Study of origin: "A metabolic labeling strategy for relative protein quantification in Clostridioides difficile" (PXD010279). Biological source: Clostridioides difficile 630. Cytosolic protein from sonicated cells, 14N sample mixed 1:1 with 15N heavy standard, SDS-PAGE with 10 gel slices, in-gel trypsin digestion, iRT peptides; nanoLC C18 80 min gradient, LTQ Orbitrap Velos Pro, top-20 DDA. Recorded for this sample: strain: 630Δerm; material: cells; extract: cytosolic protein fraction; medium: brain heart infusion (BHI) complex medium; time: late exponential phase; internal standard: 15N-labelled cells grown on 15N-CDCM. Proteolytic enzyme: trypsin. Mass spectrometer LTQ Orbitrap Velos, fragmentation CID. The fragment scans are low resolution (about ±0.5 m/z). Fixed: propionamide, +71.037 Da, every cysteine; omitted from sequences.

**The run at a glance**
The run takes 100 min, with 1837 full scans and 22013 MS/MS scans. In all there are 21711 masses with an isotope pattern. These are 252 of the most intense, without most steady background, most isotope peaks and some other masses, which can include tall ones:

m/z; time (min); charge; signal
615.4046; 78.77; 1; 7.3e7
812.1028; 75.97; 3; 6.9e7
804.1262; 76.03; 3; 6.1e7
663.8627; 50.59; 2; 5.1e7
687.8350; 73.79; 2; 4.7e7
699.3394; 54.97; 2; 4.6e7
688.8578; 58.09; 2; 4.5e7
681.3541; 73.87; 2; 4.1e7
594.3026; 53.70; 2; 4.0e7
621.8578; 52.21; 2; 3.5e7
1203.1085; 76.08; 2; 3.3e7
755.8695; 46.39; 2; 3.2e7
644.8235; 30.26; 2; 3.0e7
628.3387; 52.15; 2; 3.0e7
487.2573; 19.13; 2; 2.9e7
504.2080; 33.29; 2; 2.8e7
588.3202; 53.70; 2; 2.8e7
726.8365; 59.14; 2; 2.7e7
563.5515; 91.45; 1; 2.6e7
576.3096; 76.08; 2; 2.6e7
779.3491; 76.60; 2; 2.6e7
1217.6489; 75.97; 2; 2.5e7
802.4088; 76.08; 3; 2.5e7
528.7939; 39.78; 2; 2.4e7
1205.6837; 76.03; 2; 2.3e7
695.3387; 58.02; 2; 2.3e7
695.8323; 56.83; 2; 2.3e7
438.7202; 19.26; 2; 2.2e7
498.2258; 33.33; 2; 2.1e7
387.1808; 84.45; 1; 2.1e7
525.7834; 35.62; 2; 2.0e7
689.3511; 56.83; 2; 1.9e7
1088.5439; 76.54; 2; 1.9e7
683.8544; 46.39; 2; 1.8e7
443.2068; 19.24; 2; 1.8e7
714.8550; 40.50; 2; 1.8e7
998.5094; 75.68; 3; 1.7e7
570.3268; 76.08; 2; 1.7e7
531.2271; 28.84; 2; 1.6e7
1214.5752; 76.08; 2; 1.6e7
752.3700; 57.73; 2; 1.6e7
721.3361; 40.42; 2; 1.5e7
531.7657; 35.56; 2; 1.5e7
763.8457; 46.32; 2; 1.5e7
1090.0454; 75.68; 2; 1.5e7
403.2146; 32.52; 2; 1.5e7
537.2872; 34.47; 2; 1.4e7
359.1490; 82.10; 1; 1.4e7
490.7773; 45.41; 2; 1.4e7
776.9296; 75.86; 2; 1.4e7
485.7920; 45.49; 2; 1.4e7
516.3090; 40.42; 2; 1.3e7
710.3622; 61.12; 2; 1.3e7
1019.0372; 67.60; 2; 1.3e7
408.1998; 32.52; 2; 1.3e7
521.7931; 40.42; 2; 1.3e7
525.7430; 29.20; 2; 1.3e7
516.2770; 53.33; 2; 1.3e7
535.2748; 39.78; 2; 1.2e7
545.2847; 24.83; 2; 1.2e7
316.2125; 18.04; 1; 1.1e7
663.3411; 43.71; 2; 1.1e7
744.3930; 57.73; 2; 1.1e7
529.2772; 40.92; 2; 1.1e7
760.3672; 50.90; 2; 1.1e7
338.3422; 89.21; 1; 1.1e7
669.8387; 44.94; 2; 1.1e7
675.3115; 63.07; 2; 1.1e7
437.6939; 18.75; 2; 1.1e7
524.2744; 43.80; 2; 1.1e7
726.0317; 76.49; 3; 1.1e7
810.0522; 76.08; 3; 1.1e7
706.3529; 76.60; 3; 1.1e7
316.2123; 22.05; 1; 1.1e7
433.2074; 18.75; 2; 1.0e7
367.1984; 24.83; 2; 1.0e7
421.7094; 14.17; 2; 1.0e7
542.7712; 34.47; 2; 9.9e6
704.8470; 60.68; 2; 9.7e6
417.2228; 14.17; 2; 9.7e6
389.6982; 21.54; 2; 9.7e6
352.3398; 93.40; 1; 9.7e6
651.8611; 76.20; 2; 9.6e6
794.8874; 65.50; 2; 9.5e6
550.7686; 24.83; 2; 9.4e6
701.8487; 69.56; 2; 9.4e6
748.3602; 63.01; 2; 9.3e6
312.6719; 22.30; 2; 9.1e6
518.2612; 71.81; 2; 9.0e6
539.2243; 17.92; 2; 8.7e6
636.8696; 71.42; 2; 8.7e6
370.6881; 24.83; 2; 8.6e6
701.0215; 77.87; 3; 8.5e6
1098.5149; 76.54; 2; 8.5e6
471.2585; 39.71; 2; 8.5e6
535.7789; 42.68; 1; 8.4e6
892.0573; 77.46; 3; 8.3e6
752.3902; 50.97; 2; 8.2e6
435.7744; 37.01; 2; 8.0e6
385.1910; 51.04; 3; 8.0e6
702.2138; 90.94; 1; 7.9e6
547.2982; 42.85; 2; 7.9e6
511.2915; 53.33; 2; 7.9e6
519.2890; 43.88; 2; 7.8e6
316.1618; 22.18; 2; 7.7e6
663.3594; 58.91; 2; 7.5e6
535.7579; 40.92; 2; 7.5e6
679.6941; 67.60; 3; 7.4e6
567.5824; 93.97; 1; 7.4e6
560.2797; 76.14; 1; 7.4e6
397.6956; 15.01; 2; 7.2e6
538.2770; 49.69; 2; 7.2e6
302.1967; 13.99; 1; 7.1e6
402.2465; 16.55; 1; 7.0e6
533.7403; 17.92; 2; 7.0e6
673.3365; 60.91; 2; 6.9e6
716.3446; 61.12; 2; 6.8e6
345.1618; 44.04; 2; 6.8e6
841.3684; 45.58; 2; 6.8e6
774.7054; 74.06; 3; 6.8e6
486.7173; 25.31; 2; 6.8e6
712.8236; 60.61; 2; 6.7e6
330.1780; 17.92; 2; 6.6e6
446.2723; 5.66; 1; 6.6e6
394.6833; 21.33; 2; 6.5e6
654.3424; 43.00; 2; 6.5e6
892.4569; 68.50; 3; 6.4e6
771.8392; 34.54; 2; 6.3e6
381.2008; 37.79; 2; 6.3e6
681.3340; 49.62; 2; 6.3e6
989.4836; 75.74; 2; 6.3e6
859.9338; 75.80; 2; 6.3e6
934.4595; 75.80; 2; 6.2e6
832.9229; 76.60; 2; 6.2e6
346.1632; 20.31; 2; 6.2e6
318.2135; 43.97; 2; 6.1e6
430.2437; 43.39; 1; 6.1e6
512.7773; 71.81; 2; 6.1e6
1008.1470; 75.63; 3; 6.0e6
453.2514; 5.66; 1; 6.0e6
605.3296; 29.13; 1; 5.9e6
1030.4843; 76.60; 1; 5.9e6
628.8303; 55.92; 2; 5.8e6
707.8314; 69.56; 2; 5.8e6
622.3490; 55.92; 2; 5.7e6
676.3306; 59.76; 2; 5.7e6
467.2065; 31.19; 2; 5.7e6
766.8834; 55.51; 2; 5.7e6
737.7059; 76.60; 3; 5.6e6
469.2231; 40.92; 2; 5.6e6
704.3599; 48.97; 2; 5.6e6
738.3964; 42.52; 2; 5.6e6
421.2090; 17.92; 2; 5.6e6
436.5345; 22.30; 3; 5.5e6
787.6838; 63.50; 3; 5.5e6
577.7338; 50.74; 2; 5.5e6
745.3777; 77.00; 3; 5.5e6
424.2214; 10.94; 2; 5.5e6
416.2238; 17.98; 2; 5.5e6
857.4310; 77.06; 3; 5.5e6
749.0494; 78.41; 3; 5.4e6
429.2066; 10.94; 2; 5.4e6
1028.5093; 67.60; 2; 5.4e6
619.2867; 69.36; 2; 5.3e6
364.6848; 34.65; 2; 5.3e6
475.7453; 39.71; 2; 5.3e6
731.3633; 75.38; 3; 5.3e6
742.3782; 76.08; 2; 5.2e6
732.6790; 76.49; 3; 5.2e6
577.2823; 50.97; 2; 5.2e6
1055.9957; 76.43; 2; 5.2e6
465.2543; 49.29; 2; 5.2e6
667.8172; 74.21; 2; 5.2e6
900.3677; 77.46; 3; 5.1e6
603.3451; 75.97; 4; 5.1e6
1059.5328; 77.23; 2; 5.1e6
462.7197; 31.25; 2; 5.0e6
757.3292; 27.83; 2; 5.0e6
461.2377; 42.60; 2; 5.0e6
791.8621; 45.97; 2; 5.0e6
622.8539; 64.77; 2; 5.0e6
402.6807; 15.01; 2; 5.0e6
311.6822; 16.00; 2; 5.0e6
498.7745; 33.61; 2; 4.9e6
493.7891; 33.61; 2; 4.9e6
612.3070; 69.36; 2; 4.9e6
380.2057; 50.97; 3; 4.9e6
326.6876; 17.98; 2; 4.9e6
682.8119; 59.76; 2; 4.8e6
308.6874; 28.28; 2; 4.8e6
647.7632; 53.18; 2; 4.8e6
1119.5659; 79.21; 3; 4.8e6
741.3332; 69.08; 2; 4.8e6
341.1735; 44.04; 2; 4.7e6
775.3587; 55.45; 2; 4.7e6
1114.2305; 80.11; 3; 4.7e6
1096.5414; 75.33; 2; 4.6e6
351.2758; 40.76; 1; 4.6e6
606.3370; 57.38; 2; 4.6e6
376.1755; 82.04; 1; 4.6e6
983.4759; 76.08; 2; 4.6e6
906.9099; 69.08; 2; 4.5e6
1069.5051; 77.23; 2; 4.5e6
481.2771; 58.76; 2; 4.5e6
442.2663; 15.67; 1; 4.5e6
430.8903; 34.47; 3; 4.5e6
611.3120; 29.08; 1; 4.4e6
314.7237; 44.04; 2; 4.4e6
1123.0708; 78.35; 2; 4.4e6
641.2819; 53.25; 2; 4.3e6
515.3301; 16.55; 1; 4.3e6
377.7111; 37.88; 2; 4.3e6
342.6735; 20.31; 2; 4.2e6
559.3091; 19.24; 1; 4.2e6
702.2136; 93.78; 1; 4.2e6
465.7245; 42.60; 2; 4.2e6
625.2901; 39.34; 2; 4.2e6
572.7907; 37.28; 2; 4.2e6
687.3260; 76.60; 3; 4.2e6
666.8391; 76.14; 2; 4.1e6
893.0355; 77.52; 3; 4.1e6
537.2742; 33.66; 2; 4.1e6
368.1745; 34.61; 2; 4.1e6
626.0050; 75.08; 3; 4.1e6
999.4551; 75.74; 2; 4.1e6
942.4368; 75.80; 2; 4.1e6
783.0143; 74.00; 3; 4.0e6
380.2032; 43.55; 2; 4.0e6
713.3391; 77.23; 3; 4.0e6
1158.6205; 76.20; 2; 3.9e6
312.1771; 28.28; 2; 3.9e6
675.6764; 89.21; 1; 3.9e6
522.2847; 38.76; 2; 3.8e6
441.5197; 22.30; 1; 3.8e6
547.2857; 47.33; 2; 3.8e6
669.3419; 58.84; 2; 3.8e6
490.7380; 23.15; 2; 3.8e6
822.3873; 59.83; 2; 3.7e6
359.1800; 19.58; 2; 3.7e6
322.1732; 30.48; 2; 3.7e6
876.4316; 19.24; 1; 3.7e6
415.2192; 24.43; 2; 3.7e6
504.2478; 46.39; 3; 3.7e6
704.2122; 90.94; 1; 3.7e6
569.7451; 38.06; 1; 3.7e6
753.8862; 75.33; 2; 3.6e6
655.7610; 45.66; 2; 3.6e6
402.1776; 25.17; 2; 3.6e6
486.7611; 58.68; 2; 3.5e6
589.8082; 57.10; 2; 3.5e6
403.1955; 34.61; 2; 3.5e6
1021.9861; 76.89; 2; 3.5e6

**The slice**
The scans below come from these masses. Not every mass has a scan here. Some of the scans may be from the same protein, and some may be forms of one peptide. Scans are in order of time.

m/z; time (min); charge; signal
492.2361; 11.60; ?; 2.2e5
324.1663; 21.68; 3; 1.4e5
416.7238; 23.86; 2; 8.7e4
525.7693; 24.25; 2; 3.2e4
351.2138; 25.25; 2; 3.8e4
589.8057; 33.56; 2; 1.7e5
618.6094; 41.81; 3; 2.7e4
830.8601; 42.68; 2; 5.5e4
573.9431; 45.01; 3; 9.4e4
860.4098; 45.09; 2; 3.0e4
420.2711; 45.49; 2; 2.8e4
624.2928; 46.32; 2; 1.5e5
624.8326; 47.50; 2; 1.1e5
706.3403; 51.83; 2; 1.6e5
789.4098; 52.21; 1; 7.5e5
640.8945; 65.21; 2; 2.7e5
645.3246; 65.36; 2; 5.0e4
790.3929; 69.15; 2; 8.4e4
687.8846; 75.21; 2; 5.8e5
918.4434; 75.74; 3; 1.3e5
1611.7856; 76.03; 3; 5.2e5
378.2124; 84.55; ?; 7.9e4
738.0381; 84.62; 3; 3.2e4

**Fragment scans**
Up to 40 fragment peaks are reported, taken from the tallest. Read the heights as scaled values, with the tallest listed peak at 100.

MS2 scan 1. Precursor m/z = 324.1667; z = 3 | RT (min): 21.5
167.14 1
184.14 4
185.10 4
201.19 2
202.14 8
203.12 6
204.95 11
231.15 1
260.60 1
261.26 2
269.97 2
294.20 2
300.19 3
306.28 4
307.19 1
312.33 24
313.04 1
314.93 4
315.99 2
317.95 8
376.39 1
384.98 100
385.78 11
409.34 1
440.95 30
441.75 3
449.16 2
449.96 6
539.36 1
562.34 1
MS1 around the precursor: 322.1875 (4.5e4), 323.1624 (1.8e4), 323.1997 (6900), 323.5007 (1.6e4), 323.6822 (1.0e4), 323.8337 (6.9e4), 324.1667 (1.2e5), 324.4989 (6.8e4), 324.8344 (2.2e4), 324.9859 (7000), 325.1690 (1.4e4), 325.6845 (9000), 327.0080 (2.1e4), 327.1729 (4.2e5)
Leading candidate: AM[Oxidation]MVYRAI
Conf.: 50%
Not ruled out: AMM[Oxidation]VYRAI, 40%
Positional isomers that this scan does not fully resolve.
From: ATP-dependent helicase/deoxyribonuclease subunit B (addB, Q18AP0)
Peak assignments, assuming the first: b6^2+ at 384.98 | b4 at 449.16

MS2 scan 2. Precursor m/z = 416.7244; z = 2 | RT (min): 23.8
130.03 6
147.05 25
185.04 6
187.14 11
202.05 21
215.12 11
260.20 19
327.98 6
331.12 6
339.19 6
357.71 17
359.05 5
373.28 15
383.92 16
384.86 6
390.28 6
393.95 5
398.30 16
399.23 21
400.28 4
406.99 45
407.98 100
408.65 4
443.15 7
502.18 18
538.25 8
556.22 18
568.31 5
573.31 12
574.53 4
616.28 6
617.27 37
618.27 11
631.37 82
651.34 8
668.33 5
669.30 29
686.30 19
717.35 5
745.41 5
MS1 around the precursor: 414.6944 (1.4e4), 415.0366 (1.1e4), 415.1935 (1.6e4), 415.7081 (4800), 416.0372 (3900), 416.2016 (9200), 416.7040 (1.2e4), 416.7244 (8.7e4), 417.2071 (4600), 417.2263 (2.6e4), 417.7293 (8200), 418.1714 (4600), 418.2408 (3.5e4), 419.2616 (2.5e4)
Leading candidate: SNEEIIK
Conf.: 99%
From: ATP-dependent helicase/deoxyribonuclease subunit B (addB, Q18AP0)
Peak assignments: y1-NH3 at 130.03 | y1 at 147.05 | b2-NH3 at 185.04 | b2 at 202.05 | y2 at 260.20 | b3 at 331.12 | y3 at 373.28 | prec-H2O^2+ at 407.98 | b4-NH3 at 443.15 | y4 at 502.18 | b5-NH3 at 556.22 | b5 at 573.31 | y5 at 631.37 | b6-H2O at 668.33 | b6-NH3 at 669.30 | b6 at 686.30 | y6 at 745.41

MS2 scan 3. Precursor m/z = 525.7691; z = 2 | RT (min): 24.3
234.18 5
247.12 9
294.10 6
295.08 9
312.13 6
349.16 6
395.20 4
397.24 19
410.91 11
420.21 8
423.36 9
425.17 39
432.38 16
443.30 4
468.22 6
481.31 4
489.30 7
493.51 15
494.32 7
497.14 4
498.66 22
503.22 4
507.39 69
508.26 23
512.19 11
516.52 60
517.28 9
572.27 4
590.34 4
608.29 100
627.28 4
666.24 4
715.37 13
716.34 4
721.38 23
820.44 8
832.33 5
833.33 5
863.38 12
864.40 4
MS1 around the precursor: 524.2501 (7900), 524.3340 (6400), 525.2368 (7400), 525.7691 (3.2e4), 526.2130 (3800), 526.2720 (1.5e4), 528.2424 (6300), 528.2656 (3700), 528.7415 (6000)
Leading candidate: ETVISTADSK
Conf.: 99%
From: Acetate kinase (ackA, Q18B36)
Peak assignments: y2 at 234.18 | b3-H2O at 312.13 | y3 at 349.16 | y8^2+ at 410.91 | y4 at 420.21 | b4-H2O at 425.17 | b4 at 443.30 | y5-H2O at 503.22 | b5-H2O at 512.19 | prec-H2O^2+ at 516.52 | y6-H2O at 590.34 | y6 at 608.29 | y7 at 721.38 | y8 at 820.44

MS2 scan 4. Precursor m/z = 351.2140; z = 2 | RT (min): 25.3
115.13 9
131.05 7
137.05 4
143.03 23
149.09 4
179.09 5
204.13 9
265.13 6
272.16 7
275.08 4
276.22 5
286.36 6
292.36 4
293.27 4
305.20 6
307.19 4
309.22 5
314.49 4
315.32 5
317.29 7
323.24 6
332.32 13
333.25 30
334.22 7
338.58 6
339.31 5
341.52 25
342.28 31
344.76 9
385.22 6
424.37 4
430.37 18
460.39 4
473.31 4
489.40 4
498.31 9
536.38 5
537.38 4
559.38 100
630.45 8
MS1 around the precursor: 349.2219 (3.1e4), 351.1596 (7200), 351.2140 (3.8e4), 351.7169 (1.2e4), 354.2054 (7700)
Leading candidate: AAEILGK
Conf.: 99%
From: Acetate kinase (ackA, Q18B36)
Peak assignments: a2 at 115.13 | b2 at 143.03 | y2 at 204.13 | b3 at 272.16 | y3 at 317.29 | prec-H2O^2+ at 342.28 | b4 at 385.22 | y4 at 430.37 | b5 at 498.31 | y5 at 559.38 | y6 at 630.45

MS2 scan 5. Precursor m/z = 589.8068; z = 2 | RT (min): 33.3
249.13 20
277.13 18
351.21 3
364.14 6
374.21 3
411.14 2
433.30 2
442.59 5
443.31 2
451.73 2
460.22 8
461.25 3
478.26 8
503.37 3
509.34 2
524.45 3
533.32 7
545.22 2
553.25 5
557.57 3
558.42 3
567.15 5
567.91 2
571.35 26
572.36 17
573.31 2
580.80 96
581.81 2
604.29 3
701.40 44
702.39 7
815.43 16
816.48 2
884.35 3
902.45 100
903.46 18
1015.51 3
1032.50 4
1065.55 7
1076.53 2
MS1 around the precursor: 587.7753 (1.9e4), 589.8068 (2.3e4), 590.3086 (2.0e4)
Leading candidate: IYSNPTENIK
Conf.: 99%
From: ATP-dependent helicase/deoxyribonuclease subunit B (addB, Q18AP0)
Peak assignments: a2 at 249.13 | b2 at 277.13 | y6^2+ at 351.21 | b3 at 364.14 | y3 at 374.21 | y8^2+ at 451.73 | b4-H2O at 460.22 | b4 at 478.26 | y4 at 503.37 | y9^2+ at 533.32 | prec-H2O^2+ at 580.80 | y5 at 604.29 | y6 at 701.40 | y6 M+1 at 702.39 | y7 at 815.43 | y7 M+1 at 816.48 | y8-H2O at 884.35 | y8 at 902.45 | y8 M+1 at 903.46 | b9-NH3 at 1015.51 | b9 at 1032.50 | y9 at 1065.55

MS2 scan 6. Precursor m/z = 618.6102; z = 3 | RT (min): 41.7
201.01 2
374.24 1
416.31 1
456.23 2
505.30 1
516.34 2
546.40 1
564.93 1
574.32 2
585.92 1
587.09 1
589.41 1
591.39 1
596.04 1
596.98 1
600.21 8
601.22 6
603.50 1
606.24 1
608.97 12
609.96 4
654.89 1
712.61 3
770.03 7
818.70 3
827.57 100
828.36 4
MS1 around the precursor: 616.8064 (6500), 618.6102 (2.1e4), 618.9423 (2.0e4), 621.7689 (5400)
Leading candidate: SIDDDNYADKADDIQR
Conf.: 90%
From: Uncharacterized protein (BN1095_810002, A0A069A393)
Peak assignments: b2 at 201.01 | y12^2+ at 712.61 | y13^2+ at 770.03 | y14^2+ at 827.57

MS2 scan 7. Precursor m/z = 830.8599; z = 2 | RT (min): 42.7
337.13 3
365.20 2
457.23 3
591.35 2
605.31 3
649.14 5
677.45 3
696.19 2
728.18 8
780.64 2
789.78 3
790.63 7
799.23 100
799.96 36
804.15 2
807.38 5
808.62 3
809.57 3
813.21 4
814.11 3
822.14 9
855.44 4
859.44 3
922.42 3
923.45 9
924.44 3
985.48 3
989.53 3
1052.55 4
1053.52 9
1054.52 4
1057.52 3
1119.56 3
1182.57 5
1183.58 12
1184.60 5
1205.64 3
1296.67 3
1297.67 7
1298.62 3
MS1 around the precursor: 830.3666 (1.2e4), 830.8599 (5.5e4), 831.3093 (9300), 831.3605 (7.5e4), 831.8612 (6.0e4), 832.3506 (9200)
Leading candidate: none found

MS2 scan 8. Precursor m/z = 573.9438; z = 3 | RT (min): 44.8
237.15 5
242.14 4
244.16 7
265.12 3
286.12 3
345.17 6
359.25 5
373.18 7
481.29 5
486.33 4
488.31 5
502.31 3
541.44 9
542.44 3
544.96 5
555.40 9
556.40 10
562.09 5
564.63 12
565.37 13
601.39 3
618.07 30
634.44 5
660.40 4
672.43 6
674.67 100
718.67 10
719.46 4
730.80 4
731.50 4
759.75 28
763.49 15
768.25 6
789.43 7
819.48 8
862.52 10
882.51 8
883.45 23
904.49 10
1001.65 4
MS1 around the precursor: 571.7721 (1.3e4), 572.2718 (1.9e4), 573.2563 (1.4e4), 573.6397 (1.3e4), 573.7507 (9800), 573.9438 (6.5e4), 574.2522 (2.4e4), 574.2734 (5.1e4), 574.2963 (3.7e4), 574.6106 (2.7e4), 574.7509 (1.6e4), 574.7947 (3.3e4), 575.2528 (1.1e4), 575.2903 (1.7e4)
Leading candidate: DSGILSDNDRESLGNK
Conf.: 90%
From: ATP-dependent helicase/deoxyribonuclease subunit B (addB, Q18AP0)
Peak assignments: b3-H2O at 242.14 | b4 at 373.18 | b5 at 486.33 | b6-H2O at 555.40 | y10-H2O^2+ at 565.37 | y11^2+ at 618.07 | y12^2+ at 674.67 | y14^2+ at 759.75

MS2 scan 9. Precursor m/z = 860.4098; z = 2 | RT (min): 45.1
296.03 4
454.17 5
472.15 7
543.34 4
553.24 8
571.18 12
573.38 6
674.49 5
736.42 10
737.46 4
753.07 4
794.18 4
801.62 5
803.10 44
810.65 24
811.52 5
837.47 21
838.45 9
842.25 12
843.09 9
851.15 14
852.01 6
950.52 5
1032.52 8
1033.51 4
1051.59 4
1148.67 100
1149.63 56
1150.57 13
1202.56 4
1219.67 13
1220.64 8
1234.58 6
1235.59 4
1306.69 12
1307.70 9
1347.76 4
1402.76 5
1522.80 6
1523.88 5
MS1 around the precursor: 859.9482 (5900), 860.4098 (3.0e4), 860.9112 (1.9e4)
Leading candidate: DSGILSDNDRESLGNK
Conf.: 90%
From: ATP-dependent helicase/deoxyribonuclease subunit B (addB, Q18AP0)
Peak assignments: b6 at 573.38 | y12^2+ at 674.49 | y15^2+ at 803.10 | prec-H2O^2+ at 851.15 | y9 at 1032.52 | y9 M+1 at 1033.51 | b11 at 1202.56 | y11 at 1234.58 | y11 M+1 at 1235.59 | y12 at 1347.76 | b13 at 1402.76

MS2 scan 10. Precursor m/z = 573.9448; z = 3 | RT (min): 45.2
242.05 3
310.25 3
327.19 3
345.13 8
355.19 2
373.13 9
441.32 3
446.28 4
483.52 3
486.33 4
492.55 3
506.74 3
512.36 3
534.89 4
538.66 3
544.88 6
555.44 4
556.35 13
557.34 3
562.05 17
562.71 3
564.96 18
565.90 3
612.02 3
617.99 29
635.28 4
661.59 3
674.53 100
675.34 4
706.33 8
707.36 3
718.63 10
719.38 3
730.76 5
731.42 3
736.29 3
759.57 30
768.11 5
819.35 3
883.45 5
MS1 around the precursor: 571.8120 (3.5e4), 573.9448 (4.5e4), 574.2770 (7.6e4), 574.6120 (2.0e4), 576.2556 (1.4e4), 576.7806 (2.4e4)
Same precursor as scan 8 and at about the same time. Shared peaks include that scan's b4, b5, y11^2+, y12^2+ and y14^2+.
Leading candidate: DSGILSDNDRESLGNK
Conf.: 90%
From: ATP-dependent helicase/deoxyribonuclease subunit B (addB, Q18AP0)
Peak assignments: b3-H2O at 242.05 | y9^3+ or a4 at 345.13 | b4-H2O at 355.19 | b4 at 373.13 | b5 at 486.33 | y11^2+ at 617.99 | y12^2+ at 674.53 | y14^2+ at 759.57

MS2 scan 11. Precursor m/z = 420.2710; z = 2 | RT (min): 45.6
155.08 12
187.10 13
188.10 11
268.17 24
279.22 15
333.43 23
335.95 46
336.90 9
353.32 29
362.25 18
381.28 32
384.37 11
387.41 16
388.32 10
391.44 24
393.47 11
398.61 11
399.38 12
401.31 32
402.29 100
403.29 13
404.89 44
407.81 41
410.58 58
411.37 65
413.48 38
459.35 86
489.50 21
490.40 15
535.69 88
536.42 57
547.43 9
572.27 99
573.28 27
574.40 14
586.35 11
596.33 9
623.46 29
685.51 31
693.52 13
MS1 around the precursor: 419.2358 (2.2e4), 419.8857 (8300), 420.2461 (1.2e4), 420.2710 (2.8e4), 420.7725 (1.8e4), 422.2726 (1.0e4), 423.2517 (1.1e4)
Leading candidate: GPLLGGVVK
Conf.: 99%
From: Iron-sulfur cluster carrier protein (CD630_17300, Q186T9)
Peak assignments: b2 at 155.08 | b3 at 268.17 | a4 at 353.32 | b4 at 381.28 | y4 at 402.29 | y4 M+1 at 403.29 | prec-H2O^2+ at 411.37 | y5 at 459.35 | y6 at 572.27 | y6 M+1 at 573.28 | y7 at 685.51 | b8 at 693.52

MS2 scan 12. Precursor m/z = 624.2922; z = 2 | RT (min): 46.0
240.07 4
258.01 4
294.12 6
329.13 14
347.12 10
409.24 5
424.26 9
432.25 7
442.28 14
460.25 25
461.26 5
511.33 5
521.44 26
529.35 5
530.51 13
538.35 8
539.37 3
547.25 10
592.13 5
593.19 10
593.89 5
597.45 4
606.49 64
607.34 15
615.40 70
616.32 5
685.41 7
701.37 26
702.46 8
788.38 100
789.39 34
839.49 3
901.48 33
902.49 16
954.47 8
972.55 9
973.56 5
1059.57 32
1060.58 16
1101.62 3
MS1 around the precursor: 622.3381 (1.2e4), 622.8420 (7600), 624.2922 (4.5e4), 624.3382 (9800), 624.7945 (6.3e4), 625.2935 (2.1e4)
Leading candidate: STSAISYEDFK
Conf.: 99%
From: ATP-dependent helicase/deoxyribonuclease subunit B (addB, Q18AP0)
Peak assignments: b3-H2O at 258.01 | y2 at 294.12 | b4-H2O at 329.13 | b4 at 347.12 | y3 at 409.24 | a5 at 432.25 | b5-H2O at 442.28 | b5 at 460.25 | b5 M+1 at 461.26 | y9-H2O^2+ at 521.44 | b6-H2O at 529.35 | y9^2+ at 530.51 | y4 at 538.35 | y4 M+1 at 539.37 | b6 at 547.25 | prec-H2O^2+ at 615.40 | y5 at 701.37 | y5 M+1 at 702.46 | y6 at 788.38 | y6 M+1 at 789.39 | b8 at 839.49 | y7 at 901.48 | y7 M+1 at 902.49 | y8 at 972.55 | y8 M+1 at 973.56 | y9 at 1059.57 | y9 M+1 at 1060.58 | b10 at 1101.62

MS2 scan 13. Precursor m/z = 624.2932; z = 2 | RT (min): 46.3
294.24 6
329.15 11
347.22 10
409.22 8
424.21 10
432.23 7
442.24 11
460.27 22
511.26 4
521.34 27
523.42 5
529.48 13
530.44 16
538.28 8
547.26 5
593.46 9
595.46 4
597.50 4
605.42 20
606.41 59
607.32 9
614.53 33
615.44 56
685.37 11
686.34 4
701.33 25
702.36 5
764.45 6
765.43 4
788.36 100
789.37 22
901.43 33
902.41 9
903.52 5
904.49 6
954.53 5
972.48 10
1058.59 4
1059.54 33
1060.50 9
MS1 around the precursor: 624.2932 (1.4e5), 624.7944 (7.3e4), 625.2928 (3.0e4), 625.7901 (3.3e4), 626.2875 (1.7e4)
The same precursor as scan 12 and at about the same time. Recurring here: scan 12's y3, y4, y5, y6, y7, y8, y9 and y9^2+.
Leading candidate: STSAISYEDFK
Conf.: 99%
From: ATP-dependent helicase/deoxyribonuclease subunit B (addB, Q18AP0)
Peak assignments: y2 at 294.24 | b4-H2O at 329.15 | b4 at 347.22 | y3 at 409.22 | a5 at 432.23 | b5-H2O at 442.24 | b5 at 460.27 | y4-NH3 or y9-H2O^2+ at 521.34 | y9^2+ at 530.44 | y4 at 538.28 | b6 at 547.26 | prec-H2O^2+ at 615.44 | y5 at 701.33 | y5 M+1 at 702.36 | y6 at 788.36 | y6 M+1 at 789.37 | y7 at 901.43 | y7 M+1 at 902.41 | y8 at 972.48 | y9 at 1059.54 | y9 M+1 at 1060.50

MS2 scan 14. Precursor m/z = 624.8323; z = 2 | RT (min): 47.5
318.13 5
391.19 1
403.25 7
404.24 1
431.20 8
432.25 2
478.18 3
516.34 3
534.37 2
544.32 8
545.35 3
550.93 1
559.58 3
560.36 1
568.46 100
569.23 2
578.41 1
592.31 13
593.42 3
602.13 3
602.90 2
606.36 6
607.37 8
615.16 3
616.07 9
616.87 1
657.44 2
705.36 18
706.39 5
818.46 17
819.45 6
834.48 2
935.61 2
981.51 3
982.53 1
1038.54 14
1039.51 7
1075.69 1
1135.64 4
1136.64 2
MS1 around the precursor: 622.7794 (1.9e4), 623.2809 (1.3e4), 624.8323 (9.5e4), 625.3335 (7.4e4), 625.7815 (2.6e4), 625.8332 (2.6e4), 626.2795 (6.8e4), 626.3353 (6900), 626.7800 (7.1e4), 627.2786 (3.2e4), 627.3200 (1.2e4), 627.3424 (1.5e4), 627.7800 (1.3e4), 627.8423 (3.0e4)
Leading candidate: IPGYILNSSER
Conf.: 99%
From: ATP-dependent helicase/deoxyribonuclease subunit B (addB, Q18AP0)
Peak assignments: y3 at 391.19 | a4 at 403.25 | b4 at 431.20 | b4 M+1 at 432.25 | y4 at 478.18 | a5 at 516.34 | b5 at 544.32 | b5 M+1 at 545.35 | y10^2+ at 568.46 | y5 at 592.31 | y5 M+1 at 593.42 | prec-H2O^2+ at 616.07 | b6 at 657.44 | y6 at 705.36 | y6 M+1 at 706.39 | y7 at 818.46 | y7 M+1 at 819.45 | y8 at 981.51 | y8 M+1 at 982.53 | y9 at 1038.54 | y9 M+1 at 1039.51 | y10 at 1135.64 | y10 M+1 at 1136.64

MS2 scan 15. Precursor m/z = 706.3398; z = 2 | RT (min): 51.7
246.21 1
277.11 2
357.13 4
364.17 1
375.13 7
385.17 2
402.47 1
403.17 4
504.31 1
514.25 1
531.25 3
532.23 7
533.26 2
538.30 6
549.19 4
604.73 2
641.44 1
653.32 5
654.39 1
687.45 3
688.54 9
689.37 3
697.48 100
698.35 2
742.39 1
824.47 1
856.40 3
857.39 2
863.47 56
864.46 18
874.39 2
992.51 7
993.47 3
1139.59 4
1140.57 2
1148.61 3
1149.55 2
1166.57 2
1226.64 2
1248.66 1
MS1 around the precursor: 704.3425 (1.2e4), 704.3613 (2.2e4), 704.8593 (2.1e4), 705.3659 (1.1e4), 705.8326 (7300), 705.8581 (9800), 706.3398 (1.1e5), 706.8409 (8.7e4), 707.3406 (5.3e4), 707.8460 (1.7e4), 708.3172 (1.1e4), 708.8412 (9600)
Leading candidate: QGSFEPIDYEVK
Conf.: 99%
From: ATP-dependent helicase/deoxyribonuclease subunit B (addB, Q18AP0)
Peak assignments: y2 at 246.21 | y3-H2O at 357.13 | b4-NH3 at 403.17 | b5-H2O at 531.25 | b5-NH3 at 532.23 | b5-NH3 M+1 at 533.26 | y4 at 538.30 | b5 at 549.19 | y5 at 653.32 | y5 M+1 at 654.39 | prec-H2O^2+ at 697.48 | b7-NH3 at 742.39 | b8-H2O at 856.40 | y7 at 863.47 | y7 M+1 at 864.46 | b8 at 874.39 | y8 at 992.51 | y8 M+1 at 993.47 | y9 at 1139.59 | y9 M+1 at 1140.57 | b10-H2O at 1148.61 | b10 at 1166.57 | y10 at 1226.64

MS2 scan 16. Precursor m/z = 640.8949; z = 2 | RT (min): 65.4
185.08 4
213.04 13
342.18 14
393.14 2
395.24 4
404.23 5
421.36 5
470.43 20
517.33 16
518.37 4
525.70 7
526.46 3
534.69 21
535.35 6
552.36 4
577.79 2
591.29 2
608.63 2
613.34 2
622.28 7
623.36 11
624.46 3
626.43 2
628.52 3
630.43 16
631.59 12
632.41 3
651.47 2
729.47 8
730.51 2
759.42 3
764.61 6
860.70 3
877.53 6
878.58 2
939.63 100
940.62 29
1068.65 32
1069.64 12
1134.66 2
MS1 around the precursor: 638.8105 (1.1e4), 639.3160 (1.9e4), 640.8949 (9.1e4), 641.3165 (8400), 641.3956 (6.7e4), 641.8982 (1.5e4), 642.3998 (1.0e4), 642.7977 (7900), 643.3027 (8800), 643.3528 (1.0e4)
Leading candidate: VLEPIVILQEK
Conf.: 99%
From: ATP-dependent helicase/deoxyribonuclease subunit B (addB, Q18AP0)
Peak assignments: a2 at 185.08 | b2 at 213.04 | b3 at 342.18 | y3 at 404.23 | b4-H2O at 421.36 | y8^2+ at 470.43 | y4 at 517.33 | y4 M+1 at 518.37 | y9^2+ at 534.69 | b5 at 552.36 | y10^2+ at 591.29 | y5-NH3 at 613.34 | a6 at 623.36 | y5 at 630.43 | b6 at 651.47 | y6 at 729.47 | y6 M+1 at 730.51 | b7 at 764.61 | b8 at 877.53 | b8 M+1 at 878.58 | y8 at 939.63 | y8 M+1 at 940.62 | y9 at 1068.65 | y9 M+1 at 1069.64 | b10 at 1134.66

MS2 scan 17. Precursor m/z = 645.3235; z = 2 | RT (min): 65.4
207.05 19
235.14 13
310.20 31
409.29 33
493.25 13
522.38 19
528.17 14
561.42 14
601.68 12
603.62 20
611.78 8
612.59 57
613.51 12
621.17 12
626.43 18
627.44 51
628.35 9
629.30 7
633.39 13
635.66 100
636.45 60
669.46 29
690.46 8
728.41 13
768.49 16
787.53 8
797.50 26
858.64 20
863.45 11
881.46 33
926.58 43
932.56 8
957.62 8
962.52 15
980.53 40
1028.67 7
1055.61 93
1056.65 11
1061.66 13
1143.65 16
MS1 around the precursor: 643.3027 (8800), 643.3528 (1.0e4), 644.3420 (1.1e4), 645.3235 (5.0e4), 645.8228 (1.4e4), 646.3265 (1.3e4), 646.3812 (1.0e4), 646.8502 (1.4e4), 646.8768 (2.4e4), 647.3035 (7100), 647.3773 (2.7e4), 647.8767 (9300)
Leading candidate: SFEEQFLVYK
Conf.: 99%
From: ATP-dependent helicase/deoxyribonuclease subunit B (addB, Q18AP0)
Peak assignments: a2 at 207.05 | b2 at 235.14 | y2 at 310.20 | y3 at 409.29 | b4 at 493.25 | y4 at 522.38 | b5 at 621.17 | y5 at 669.46 | b6 at 768.49 | y6 at 797.50 | b7-H2O at 863.45 | b7 at 881.46 | y7 at 926.58 | b8-H2O at 962.52 | b8 at 980.53 | y8 at 1055.61 | y8 M+1 at 1056.65 | b9 at 1143.65

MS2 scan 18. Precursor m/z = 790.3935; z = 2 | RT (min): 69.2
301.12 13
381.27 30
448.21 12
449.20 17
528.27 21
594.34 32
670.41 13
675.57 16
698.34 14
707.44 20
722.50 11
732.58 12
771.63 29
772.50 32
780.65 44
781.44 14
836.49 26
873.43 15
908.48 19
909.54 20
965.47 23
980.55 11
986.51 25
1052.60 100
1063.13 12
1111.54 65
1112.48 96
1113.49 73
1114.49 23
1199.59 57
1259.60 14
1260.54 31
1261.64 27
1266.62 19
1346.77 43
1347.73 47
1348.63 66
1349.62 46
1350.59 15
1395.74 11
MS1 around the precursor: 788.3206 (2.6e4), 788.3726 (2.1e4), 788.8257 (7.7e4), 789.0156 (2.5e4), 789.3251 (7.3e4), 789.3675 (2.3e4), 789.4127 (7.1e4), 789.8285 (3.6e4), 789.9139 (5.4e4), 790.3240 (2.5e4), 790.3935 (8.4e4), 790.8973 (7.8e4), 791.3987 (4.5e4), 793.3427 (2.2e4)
Leading candidate: AIEDVSEELNVFSK
Conf.: 99%
From: ATP-dependent helicase/deoxyribonuclease subunit B (addB, Q18AP0)
Peak assignments: y3 at 381.27 | b5 at 528.27 | y5 at 594.34 | y12^2+ at 698.34 | y6 at 707.44 | y7 at 836.49 | b8 at 873.43 | y8 at 965.47 | b9 at 986.51 | y9 at 1052.60 | b11 at 1199.59 | y11 at 1266.62 | b12 at 1346.77 | y12 at 1395.74

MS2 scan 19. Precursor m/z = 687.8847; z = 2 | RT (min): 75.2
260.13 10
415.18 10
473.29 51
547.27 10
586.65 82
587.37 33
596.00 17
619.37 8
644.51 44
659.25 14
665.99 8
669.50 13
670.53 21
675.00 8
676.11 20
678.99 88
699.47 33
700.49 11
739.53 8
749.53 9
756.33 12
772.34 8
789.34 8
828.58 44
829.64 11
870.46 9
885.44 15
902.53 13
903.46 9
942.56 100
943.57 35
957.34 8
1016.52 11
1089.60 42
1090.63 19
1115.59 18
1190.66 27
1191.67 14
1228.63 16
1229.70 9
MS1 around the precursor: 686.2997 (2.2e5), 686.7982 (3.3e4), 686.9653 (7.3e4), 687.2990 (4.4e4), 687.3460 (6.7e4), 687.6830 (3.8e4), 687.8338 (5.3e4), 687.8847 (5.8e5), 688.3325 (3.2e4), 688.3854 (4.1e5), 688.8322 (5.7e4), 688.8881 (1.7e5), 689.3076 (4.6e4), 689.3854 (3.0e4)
Leading candidate: SPTFNELINVIK
Conf.: 99%
From: ATP-dependent helicase/deoxyribonuclease subunit B (addB, Q18AP0)
Peak assignments: y2 at 260.13 | b4-H2O at 415.18 | y4 at 473.29 | b5 at 547.27 | y10^2+ at 596.00 | y11^2+ at 644.51 | b6-NH3 at 659.25 | prec-H2O^2+ at 678.99 | y6 at 699.47 | y6 M+1 at 700.49 | b7-NH3 at 772.34 | b7 at 789.34 | y7 at 828.58 | y7 M+1 at 829.64 | b8-NH3 at 885.44 | b8 at 902.53 | b8 M+1 at 903.46 | y8 at 942.56 | y8 M+1 at 943.57 | b9 at 1016.52 | y9 at 1089.60 | y9 M+1 at 1090.63 | b10 at 1115.59 | y10 at 1190.66 | y10 M+1 at 1191.67 | b11 at 1228.63 | b11 M+1 at 1229.70

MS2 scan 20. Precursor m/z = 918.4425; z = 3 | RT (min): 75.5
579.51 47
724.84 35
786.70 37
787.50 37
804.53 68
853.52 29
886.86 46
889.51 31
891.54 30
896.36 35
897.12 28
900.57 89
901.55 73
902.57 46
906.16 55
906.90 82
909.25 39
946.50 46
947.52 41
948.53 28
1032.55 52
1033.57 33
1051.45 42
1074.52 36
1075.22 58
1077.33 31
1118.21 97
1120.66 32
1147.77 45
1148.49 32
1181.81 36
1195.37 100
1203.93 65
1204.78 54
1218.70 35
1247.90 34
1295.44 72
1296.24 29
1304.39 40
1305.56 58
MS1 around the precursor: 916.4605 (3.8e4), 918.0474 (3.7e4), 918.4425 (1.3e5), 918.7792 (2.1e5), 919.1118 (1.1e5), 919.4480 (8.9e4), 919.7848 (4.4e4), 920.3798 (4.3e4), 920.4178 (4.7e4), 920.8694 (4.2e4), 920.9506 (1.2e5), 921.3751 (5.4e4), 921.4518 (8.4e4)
Leading candidate: QYNISPEM[Oxidation]LENISGELDNETLSLK
Conf.: 90%
From: ATP-dependent helicase/deoxyribonuclease subunit B (addB, Q18AP0)
Peak assignments: b12^2+ at 724.84 | y7 at 804.53 | y9 at 1032.55 | y9 M+1 at 1033.57 | y19^2+ at 1074.52 | y20^2+ at 1118.21 | b20^2+ at 1147.77 | b21^2+ at 1203.93 | y11 at 1218.70 | b22^2+ at 1247.90 | b23^2+ at 1304.39 | y12 at 1305.56

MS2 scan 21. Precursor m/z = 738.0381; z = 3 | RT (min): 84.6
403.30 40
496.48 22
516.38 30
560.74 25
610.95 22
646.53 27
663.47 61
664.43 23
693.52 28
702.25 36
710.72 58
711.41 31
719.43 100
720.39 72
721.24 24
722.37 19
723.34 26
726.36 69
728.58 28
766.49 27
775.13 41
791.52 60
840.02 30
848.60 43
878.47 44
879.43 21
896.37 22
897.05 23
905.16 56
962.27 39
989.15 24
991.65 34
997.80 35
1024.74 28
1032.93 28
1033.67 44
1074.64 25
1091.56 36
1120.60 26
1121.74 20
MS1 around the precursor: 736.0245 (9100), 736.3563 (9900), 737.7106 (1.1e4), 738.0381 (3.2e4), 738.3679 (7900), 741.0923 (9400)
Leading candidate: KDGNHGLAGKGGSGGAGGAGGFGGIR
Conf.: 90%
Not ruled out: LGEHNIDVLEGNEQFINAAK selected as M+1, 5%
Different peptides fit this precursor.
From: Uncharacterized protein (BN1095_810002, A0A069A393)
Peak assignments, assuming the first: y14^2+ at 560.74 | y7-NH3 at 646.53 | y7 at 663.47 | y7 M+1 at 664.43 | y18^2+ at 710.72 | b17^2+ at 711.41 | b19-H2O^2+ at 766.49 | y9 at 791.52 | y10 at 848.60 | b22-H2O^2+ at 897.05 | y13 at 1033.67 | b12-H2O at 1074.64 | y14 at 1120.60 | y14 M+1 at 1121.74

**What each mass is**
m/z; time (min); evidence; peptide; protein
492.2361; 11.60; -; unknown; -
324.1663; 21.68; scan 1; AM[Oxidation]MVYRAI (site uncertain); addB
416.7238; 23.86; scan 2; SNEEIIK; addB
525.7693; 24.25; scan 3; ETVISTADSK; ackA
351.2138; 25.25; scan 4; AAEILGK; ackA
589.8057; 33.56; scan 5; IYSNPTENIK; addB
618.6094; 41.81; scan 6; SIDDDNYADKADDIQR; Uncharacterized protein (A0A069A393)
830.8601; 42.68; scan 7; unknown; -
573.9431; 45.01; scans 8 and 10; DSGILSDNDRESLGNK; addB
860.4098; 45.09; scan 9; DSGILSDNDRESLGNK; addB
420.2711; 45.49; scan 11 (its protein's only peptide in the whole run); GPLLGGVVK; Iron-sulfur cluster carrier protein (Q186T9) (rests on one peptide)
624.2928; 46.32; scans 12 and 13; STSAISYEDFK; addB
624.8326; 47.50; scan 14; IPGYILNSSER; addB
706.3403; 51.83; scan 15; QGSFEPIDYEVK; addB
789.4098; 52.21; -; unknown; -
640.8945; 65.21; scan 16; VLEPIVILQEK; addB
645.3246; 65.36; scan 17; SFEEQFLVYK; addB
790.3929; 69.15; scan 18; AIEDVSEELNVFSK; addB
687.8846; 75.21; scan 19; SPTFNELINVIK; addB
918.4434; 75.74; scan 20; QYNISPEM[Oxidation]LENISGELDNETLSLK; addB
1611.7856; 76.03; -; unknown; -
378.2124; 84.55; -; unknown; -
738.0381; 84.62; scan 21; KDGNHGLAGKGGSGGAGGAGGFGGIR; Uncharacterized protein (A0A069A393)

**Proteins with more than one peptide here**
- Scans 1, 2, 5, 8, 9, 10, 12, 13, 14, 15, 16, 17, 18, 19 and 20: 12 peptides of ATP-dependent helicase/deoxyribonuclease subunit B (addB, Q18AP0). These scans cover residues 95-114, 134-157, 302-311, 469-479, 608-623, 635-644, 708-719, 863-873, 898-909, 1070-1080 and 1142-1148 of its 1155 residues.
- Scans 3 and 4: 2 peptides of Acetate kinase (ackA, Q18B36). These scans cover residues 192-198 and 366-375 of its 398 residues.
- Scans 6 and 21: 2 peptides of Uncharacterized protein (BN1095_810002, A0A069A393). These scans cover residues 657-682 and 1132-1147 of its 1746 residues.